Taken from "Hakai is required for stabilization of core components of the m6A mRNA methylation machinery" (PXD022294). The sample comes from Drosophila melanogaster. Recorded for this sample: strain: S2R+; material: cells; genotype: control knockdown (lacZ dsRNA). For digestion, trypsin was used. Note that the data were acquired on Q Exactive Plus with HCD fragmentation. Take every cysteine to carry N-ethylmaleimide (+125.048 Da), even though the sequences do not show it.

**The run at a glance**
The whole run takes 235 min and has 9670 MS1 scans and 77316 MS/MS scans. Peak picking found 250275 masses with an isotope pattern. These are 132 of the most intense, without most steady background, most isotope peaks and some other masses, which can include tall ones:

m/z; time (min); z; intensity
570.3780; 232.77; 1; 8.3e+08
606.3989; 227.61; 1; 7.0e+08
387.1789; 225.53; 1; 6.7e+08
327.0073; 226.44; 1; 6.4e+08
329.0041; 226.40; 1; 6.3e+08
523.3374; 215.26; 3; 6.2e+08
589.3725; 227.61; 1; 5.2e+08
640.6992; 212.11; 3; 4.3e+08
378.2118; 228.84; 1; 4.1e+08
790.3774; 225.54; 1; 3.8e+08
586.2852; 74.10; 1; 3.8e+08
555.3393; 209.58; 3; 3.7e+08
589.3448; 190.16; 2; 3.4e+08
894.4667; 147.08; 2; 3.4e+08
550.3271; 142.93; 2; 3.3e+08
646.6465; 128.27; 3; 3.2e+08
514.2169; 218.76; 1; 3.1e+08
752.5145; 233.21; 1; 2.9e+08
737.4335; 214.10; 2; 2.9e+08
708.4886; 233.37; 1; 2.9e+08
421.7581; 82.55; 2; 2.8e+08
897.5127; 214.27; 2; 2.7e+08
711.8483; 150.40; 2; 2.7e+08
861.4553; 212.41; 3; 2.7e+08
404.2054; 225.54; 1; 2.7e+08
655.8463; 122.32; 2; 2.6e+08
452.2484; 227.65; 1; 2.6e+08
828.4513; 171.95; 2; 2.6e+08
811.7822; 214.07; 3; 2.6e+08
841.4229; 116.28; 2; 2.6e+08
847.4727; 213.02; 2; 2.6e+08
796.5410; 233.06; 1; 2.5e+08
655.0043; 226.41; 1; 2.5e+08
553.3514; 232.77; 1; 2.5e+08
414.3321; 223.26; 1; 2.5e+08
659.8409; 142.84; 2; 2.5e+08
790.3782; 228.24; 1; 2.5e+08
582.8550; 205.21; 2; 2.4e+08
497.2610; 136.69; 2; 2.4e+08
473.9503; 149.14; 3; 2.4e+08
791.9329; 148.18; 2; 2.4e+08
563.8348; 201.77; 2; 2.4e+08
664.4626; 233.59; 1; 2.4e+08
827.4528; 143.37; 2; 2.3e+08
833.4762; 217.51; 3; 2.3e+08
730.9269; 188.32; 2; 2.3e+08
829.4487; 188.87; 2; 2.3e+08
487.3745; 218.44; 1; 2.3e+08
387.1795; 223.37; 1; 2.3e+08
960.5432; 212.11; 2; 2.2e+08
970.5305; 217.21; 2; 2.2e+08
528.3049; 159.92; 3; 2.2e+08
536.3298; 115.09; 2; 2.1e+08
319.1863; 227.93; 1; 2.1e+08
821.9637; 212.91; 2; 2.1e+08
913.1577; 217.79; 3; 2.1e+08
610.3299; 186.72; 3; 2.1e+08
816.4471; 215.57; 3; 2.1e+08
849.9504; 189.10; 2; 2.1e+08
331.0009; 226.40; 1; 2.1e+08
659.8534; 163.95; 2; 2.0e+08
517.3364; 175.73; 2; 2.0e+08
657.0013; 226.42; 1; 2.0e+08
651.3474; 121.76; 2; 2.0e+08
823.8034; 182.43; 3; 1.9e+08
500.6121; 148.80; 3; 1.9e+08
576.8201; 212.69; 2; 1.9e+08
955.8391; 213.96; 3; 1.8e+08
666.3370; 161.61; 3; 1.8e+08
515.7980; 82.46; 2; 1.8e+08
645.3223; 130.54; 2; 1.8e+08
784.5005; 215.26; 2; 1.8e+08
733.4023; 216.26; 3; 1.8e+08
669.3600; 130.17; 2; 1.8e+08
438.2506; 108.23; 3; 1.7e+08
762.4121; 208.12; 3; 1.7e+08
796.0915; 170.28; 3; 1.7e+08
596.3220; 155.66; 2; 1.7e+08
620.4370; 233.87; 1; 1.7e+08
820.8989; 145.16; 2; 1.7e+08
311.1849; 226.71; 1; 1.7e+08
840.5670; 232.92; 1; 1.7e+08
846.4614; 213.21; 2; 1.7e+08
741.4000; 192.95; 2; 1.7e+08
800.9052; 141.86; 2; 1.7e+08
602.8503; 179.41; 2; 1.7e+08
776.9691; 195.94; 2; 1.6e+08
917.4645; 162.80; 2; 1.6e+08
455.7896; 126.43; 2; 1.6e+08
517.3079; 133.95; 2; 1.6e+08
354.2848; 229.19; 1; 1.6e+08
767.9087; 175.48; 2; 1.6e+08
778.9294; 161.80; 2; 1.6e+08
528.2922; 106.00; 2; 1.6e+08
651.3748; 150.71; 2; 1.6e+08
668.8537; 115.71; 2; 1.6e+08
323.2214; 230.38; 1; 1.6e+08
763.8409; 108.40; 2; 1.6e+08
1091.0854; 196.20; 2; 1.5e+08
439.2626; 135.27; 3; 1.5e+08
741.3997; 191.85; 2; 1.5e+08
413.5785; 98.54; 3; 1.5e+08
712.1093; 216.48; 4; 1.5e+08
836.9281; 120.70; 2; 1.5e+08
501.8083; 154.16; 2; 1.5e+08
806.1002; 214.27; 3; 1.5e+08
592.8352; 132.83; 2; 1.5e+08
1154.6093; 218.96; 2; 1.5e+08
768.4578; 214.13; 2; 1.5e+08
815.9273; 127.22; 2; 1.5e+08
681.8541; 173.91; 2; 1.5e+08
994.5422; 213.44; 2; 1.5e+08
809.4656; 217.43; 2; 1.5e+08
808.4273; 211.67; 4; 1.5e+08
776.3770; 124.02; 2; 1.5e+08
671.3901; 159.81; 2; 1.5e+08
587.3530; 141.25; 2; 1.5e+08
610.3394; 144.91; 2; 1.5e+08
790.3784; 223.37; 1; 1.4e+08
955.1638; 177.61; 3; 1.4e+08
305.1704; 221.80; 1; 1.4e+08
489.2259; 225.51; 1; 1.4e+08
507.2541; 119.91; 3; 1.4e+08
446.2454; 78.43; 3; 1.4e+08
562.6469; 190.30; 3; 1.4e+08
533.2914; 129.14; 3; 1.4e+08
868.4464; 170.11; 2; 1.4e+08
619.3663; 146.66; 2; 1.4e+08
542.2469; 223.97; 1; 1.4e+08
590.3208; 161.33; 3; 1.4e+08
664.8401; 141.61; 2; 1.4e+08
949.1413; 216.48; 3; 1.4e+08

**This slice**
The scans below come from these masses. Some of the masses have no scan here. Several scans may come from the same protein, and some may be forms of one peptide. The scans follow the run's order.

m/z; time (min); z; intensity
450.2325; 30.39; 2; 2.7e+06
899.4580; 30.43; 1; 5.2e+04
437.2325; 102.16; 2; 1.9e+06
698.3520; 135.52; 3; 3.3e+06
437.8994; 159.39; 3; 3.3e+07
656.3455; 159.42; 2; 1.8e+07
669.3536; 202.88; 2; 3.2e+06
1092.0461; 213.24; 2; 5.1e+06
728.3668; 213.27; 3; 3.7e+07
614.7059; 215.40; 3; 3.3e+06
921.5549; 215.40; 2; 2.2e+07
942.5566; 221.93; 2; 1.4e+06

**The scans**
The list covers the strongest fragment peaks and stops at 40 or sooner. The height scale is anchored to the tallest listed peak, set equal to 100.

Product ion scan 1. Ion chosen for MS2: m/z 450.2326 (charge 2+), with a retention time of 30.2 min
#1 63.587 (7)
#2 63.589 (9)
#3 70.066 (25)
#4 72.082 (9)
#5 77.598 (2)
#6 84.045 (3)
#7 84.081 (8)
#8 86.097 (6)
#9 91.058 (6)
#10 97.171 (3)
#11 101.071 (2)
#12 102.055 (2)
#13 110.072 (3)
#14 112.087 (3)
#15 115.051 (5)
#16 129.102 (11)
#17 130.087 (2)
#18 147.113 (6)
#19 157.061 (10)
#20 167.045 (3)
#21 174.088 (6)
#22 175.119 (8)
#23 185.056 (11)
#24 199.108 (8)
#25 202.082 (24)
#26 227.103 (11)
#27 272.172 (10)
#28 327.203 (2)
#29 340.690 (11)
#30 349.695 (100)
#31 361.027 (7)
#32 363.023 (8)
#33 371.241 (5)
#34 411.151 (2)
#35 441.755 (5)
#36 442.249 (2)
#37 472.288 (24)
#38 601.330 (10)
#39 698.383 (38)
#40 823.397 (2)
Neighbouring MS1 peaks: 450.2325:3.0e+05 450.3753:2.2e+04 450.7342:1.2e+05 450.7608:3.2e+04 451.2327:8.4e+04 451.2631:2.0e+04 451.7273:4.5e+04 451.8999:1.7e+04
Peptide candidates: {"SNPETVPR": "high"}
Explained peaks: 70.066 imm. P; 72.082 imm. V; 84.045 imm. E-H2O; 102.055 imm. E; 112.087 imm. R-NH3; 174.088 a2; 175.119 y1; 185.056 b2-NH3; 199.108 internal PE-CO; 202.082 b2; 227.103 internal PE; 272.172 y2; 340.690 y6-H2O²⁺; 349.695 y6²⁺; 371.241 y3; 411.151 b4-NH3; 472.288 y4; 601.330 y5; 698.383 y6

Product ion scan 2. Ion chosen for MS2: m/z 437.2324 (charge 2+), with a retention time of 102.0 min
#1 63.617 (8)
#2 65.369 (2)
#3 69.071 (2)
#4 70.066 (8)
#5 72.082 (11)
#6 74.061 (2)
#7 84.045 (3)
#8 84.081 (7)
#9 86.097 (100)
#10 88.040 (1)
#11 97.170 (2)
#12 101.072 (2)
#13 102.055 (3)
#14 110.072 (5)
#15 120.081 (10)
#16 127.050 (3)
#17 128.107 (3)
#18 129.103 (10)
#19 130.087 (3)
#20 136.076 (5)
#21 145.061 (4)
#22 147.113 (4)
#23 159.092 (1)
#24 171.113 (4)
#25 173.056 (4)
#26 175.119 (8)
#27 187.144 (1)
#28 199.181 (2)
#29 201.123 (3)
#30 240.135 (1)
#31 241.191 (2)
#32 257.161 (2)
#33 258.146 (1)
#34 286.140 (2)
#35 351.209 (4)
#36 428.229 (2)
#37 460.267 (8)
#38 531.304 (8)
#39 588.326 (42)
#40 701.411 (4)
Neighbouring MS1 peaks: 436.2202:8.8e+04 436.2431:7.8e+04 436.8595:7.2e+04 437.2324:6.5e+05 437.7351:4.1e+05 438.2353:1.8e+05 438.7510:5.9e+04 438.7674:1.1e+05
Peptide candidates: {"GDIGAWVR": "high"}
Explained peaks: 72.082 imm. V; 86.097 imm. L/I; 88.040 imm. D; 145.061 a2; 159.092 imm. W; 171.113 internal IG; 173.056 b2; 175.119 y1; 257.161 y2-NH3; 258.146 a3; 286.140 b3; 351.209 y6²⁺; 428.229 prec-H2O²⁺; 460.267 y3; 531.304 y4; 588.326 y5; 701.411 y6

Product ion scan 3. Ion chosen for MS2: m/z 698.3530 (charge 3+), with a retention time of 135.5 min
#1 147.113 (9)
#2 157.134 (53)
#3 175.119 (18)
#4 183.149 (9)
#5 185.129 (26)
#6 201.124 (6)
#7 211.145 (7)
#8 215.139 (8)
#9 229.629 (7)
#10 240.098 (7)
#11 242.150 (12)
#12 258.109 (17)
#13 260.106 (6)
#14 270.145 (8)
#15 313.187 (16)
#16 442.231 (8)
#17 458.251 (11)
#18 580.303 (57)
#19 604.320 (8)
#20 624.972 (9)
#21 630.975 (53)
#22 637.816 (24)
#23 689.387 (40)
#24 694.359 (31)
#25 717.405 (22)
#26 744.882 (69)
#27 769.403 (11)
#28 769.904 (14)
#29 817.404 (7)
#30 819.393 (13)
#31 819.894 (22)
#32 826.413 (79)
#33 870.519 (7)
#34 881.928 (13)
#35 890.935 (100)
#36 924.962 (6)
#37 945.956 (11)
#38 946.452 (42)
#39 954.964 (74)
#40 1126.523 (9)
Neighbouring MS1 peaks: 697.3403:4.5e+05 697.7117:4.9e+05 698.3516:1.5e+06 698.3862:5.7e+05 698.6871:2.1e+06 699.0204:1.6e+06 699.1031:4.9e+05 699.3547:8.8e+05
Peptide candidates: {"ALQEYTLDNRGDIGAW[Oxidation]VR": "medium"}
Explained peaks: 157.134 a2; 175.119 y1; 185.129 b2; 215.139 internal TL; 240.098 internal QE-H2O; 242.150 internal LQ; 258.109 internal QE; 313.187 b3; 442.231 b4; 458.251 y3-H2O; 580.303 y10²⁺; 604.320 y5; 637.816 y11²⁺; 694.359 y12²⁺; 717.405 y6; 744.882 y13²⁺; 817.404 y14-H2O²⁺; 826.413 y14²⁺; 881.928 y15-H2O²⁺; 890.935 y15²⁺; 945.956 y16-H2O²⁺; 946.452 y16-NH3²⁺; 954.964 y16²⁺

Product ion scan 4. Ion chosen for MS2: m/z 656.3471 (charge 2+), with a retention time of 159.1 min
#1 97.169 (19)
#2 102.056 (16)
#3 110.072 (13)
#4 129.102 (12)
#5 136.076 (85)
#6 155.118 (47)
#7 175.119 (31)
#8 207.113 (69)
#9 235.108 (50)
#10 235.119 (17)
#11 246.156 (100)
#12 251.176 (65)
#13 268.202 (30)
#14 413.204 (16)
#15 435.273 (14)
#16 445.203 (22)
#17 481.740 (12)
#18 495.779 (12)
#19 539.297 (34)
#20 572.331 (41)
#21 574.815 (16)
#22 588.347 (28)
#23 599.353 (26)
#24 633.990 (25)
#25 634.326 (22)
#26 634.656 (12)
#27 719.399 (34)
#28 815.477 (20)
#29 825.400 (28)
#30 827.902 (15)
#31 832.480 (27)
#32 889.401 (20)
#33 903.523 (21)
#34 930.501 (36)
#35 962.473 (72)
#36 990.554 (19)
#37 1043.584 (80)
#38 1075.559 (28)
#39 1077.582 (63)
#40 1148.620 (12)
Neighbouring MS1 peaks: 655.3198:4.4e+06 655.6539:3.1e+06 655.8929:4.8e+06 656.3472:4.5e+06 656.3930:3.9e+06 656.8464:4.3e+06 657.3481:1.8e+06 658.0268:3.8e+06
Peptide candidates: {"YASSALFHFLR": "high"}
Explained peaks: 110.072 imm. H; 136.076 imm. Y; 175.119 y1; 207.113 a2; 235.108 b2; 435.273 y3; 495.779 y8²⁺; 539.297 y9²⁺; 572.331 y4; 574.815 y10²⁺; 719.399 y5; 832.480 y6; 903.523 y7; 990.554 y8; 1077.582 y9; 1148.620 y10

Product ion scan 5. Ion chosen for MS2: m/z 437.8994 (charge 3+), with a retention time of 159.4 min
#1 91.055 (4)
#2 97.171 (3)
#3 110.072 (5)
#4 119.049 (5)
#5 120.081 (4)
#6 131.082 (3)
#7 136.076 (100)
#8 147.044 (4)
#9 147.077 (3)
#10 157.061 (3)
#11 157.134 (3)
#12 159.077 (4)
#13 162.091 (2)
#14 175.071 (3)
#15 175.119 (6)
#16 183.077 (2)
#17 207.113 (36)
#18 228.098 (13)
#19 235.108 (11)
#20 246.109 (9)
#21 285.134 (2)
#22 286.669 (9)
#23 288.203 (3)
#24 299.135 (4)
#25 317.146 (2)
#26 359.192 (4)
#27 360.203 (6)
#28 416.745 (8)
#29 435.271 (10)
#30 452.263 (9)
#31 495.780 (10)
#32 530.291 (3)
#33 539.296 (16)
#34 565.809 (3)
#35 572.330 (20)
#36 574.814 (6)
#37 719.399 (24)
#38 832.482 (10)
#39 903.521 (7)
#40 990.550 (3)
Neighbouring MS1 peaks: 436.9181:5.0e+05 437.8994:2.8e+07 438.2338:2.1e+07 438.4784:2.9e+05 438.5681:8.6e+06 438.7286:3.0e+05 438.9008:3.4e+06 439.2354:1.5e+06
The same neutral mass as scan 4, at another charge and at about the same time. The peaks in common include that scan's y4, y5, y6, y7, y8, y8²⁺, y9²⁺ and y10²⁺.
Peptide candidates: {"YASSALFHFLR": "high"}
Explained peaks: 110.072 imm. H; 120.081 imm. F; 131.082 internal AS-CO; 136.076 imm. Y; 147.077 internal SS-CO; 157.061 internal SS-H2O; 159.077 internal AS; 175.071 internal SS; 175.119 y1; 207.113 a2; 228.098 internal ASS-H2O; 235.108 b2; 246.109 internal ASS; 285.134 internal FH; 286.669 y4²⁺; 288.203 y2; 317.146 internal ASSA; 359.192 internal SSAL; 360.203 y5²⁺; 416.745 y6²⁺; 435.271 y3; 452.263 y7²⁺; 495.780 y8²⁺; 530.291 y9-H2O²⁺; 539.296 y9²⁺; 565.809 y10-H2O²⁺; 572.330 y4; 574.814 y10²⁺; 719.399 y5; 832.482 y6; 903.521 y7; 990.550 y8

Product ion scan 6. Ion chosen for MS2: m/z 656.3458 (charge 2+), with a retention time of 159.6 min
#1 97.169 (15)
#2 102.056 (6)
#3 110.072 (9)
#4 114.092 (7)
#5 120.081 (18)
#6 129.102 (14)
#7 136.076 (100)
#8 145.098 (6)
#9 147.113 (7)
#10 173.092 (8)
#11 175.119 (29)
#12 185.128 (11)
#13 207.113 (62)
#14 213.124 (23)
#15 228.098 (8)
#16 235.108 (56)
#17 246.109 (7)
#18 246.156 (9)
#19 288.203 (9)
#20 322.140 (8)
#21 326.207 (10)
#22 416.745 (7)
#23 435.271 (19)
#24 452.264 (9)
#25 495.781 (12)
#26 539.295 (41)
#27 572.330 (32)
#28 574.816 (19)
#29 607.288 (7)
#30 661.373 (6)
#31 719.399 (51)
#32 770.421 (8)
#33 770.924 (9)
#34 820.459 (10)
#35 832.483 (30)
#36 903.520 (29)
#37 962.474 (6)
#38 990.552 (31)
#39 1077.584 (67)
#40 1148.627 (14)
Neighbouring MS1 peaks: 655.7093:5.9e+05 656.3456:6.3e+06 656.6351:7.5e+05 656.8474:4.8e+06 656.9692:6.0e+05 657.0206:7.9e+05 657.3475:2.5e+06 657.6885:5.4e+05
The same neutral mass as scan 5, at another charge and at about the same time. Recurring here: that scan's y6, y6²⁺, y7, y7²⁺, y8, y8²⁺, y9²⁺ and y10²⁺.
Peptide candidates: {"YASSALFHFLR": "high"}
Explained peaks: 110.072 imm. H; 120.081 imm. F; 136.076 imm. Y; 175.119 y1; 185.128 internal AL; 207.113 a2; 228.098 internal ASS-H2O; 235.108 b2; 246.109 internal ASS; 288.203 y2; 322.140 b3; 416.745 y6²⁺; 435.271 y3; 452.264 y7²⁺; 495.781 y8²⁺; 539.295 y9²⁺; 572.330 y4; 574.816 y10²⁺; 719.399 y5; 832.483 y6; 903.520 y7; 990.552 y8; 1077.584 y9; 1148.627 y10

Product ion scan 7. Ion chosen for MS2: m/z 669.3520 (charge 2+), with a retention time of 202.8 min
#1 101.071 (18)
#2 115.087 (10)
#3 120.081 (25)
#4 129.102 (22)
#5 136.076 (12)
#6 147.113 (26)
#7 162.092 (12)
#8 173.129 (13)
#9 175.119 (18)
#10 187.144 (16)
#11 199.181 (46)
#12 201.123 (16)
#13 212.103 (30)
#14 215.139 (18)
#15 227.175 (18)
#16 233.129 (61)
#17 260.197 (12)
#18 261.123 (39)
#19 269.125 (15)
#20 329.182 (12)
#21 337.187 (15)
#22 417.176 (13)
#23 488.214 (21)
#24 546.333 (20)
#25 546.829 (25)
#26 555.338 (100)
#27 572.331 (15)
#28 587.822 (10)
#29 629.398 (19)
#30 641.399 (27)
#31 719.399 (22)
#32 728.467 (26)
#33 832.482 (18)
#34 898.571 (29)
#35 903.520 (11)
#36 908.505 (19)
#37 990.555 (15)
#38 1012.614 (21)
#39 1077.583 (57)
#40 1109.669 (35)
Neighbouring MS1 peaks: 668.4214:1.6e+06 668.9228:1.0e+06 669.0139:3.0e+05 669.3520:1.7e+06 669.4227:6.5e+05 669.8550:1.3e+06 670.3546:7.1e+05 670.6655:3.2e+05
Peptide candidates: no peptide assigned

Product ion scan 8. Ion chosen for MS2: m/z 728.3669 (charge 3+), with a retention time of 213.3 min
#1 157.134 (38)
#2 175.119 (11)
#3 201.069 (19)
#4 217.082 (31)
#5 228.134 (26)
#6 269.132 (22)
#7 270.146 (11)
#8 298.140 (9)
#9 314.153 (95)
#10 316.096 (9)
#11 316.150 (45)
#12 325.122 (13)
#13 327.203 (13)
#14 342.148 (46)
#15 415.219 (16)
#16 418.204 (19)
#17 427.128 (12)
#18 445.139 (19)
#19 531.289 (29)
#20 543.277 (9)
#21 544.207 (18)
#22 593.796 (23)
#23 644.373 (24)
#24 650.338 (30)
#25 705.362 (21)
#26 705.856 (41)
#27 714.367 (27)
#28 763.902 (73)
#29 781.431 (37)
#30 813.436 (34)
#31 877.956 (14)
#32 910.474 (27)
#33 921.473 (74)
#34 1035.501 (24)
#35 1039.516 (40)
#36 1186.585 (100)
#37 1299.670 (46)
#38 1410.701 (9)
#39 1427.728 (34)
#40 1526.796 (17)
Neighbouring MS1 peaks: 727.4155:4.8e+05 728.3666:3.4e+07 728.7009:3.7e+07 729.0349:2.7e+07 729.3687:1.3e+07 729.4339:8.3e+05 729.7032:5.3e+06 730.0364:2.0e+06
Peptide candidates: {"LCSEVVQIFEEHLLNER": "high"}
Explained peaks: 175.119 y1; 217.082 internal SE; 228.134 internal VQ; 298.140 internal SEV-H2O; 314.153 a2; 316.096 internal CS; 316.150 internal SEV; 327.203 internal VVQ; 342.148 b2; 415.219 internal SEVV; 418.204 y3; 427.128 internal CSE-H2O; 445.139 internal CSE; 531.289 y4; 544.207 internal CSEV; 593.796 y9²⁺; 644.373 y5; 650.338 y10²⁺; 705.362 y11-H2O²⁺; 705.856 y11-NH3²⁺; 714.367 y11²⁺; 763.902 y12²⁺; 781.431 y6; 813.436 y13²⁺; 877.956 y14²⁺; 910.474 y7; 921.473 y15²⁺; 1035.501 y16²⁺; 1039.516 y8; 1186.585 y9; 1299.670 y10; 1410.701 y11-NH3; 1427.728 y11; 1526.796 y12

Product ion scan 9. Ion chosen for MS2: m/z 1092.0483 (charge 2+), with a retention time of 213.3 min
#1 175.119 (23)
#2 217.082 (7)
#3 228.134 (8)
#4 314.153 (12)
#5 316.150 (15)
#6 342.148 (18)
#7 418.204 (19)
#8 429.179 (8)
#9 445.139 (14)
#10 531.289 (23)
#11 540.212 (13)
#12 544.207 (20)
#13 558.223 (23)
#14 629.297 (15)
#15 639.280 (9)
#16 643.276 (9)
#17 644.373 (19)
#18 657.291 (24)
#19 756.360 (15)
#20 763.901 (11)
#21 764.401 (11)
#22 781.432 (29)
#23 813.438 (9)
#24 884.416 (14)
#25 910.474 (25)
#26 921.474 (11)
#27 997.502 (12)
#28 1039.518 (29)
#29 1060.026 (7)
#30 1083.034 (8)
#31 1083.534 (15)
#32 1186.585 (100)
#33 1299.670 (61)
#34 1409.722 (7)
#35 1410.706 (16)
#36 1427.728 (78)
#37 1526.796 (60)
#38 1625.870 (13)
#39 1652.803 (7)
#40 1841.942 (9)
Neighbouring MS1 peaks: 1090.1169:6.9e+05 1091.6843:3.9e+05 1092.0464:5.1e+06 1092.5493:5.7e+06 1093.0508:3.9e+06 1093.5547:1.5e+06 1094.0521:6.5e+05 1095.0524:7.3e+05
The same neutral mass as scan 8, at another charge and at about the same time. Shared peaks include that scan's y8, y9, y10, y11, y12, y12²⁺, y13²⁺ and y15²⁺.
Peptide candidates: {"LCSEVVQIFEEHLLNER": "high"}
Explained peaks: 175.119 y1; 217.082 internal SE; 228.134 internal VQ; 314.153 a2; 316.150 internal SEV; 342.148 b2; 418.204 y3; 429.179 b3; 445.139 internal CSE; 531.289 y4; 540.212 b4-H2O; 544.207 internal CSEV; 558.223 b4; 629.297 a5; 639.280 b5-H2O; 644.373 y5; 657.291 b5; 756.360 b6; 763.901 y12²⁺; 764.401 y6-NH3; 781.432 y6; 813.438 y13²⁺; 884.416 b7; 910.474 y7; 921.474 y15²⁺; 997.502 b8; 1039.518 y8; 1083.034 prec-H2O²⁺; 1083.534 prec-NH3²⁺; 1186.585 y9; 1299.670 y10; 1409.722 y11-H2O; 1410.706 y11-NH3; 1427.728 y11; 1526.796 y12; 1625.870 y13; 1652.803 b13; 1841.942 y15

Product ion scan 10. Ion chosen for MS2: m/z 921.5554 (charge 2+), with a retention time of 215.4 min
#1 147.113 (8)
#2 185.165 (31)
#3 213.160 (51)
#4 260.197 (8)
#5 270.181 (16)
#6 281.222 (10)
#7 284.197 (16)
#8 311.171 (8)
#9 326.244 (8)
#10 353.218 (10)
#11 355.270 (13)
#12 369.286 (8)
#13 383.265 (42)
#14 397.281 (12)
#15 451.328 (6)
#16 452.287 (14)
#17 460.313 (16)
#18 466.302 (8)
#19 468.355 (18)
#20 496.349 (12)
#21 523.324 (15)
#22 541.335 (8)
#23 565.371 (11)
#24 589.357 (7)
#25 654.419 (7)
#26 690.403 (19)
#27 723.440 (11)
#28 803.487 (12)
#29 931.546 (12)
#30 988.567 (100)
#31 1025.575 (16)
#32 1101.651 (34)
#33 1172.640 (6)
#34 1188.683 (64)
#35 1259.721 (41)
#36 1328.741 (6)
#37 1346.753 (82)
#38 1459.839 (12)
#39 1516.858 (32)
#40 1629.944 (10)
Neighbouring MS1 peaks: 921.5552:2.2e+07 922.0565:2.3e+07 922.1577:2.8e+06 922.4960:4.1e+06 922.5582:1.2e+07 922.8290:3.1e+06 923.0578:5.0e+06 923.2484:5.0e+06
Peptide candidates: {"VLLGLSASIGQLTESLIK": "high"}
Explained peaks: 147.113 y1; 185.165 a2; 213.160 b2; 260.197 y2; 284.197 internal LLG; 326.244 b3; 355.270 y3-H2O; 383.265 b4; 397.281 internal LLGL; 460.313 y4; 468.355 a5; 496.349 b5; 565.371 b6-H2O; 589.357 y5; 654.419 b7; 690.403 y6; 723.440 b8-H2O; 803.487 y7; 931.546 y8; 988.567 y9; 1101.651 y10; 1188.683 y11; 1259.721 y12; 1328.741 y13-H2O; 1346.753 y13; 1459.839 y14; 1516.858 y15; 1629.944 y16

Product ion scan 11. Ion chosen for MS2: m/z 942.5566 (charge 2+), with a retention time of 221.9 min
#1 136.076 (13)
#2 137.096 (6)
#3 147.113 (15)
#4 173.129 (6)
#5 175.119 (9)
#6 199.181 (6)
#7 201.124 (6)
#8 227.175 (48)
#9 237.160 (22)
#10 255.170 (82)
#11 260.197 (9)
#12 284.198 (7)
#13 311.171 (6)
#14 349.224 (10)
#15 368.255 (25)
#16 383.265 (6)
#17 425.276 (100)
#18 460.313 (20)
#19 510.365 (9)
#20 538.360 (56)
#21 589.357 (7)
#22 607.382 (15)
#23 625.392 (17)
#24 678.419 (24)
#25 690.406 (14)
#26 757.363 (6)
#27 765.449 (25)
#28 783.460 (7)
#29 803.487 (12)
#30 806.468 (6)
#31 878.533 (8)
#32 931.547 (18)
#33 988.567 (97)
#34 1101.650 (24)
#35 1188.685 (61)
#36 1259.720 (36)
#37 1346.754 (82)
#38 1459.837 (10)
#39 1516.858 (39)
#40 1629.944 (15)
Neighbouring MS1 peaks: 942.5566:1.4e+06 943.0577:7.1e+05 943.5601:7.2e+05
Against scan 10, this peptide measures about 42.00 Da heavier. Shared peaks include that scan's y9, y10, y11, y12, y13, y14, y15 and y16. Shifted by that mass: scan 10's b3 to 368.255, b4 to 425.276, b5 to 538.360.
Peptide candidates: {"[Acetyl]-VLLGLSASIGQLTESLIK": "fairly high"}
Explained peaks: 147.113 y1; 173.129 internal LS-CO; 201.124 internal LS; 227.175 a2; 237.160 b2-H2O; 255.170 b2; 260.197 y2; 284.198 internal LLG; 368.255 b3; 425.276 b4; 460.313 y4; 510.365 a5; 538.360 b5; 589.357 y5; 607.382 b6-H2O; 625.392 b6; 678.419 b7-H2O; 690.406 y6; 765.449 b8-H2O; 783.460 b8; 803.487 y7; 806.468 y16-H2O²⁺; 878.533 b9-H2O; 931.547 y8; 988.567 y9; 1101.650 y10; 1188.685 y11; 1259.720 y12; 1346.754 y13; 1459.837 y14; 1516.858 y15; 1629.944 y16

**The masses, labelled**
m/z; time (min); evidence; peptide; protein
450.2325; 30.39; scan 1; SNPETVPR; Tbcd
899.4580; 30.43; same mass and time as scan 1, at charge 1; SNPETVPR; Tbcd
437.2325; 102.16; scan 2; GDIGAWVR; Tbcd
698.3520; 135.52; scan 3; ALQEYTLDNRGDIGAW[Oxidation]VR (uncertain); Tbcd, if the peptide is right
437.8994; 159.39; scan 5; YASSALFHFLR; Tbcd
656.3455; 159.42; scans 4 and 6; YASSALFHFLR; Tbcd
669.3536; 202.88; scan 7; unlabelled; -
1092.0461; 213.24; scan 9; LCSEVVQIFEEHLLNER; Tbcd
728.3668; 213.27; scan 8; LCSEVVQIFEEHLLNER; Tbcd
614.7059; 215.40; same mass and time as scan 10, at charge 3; VLLGLSASIGQLTESLIK; Tbcd
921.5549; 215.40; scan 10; VLLGLSASIGQLTESLIK; Tbcd
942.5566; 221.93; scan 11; [Acetyl]-VLLGLSASIGQLTESLIK; Tbcd

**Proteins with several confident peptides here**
- Scans 1, 2, 4, 5, 6, 8, 9, 10 and 11: 5 peptides of Tubulin-specific chaperone D (Tbcd, Q9VQ78). These scans cover residues 861-868 and 973-1026 of its 1189 residues. Scan 3 may belong here too.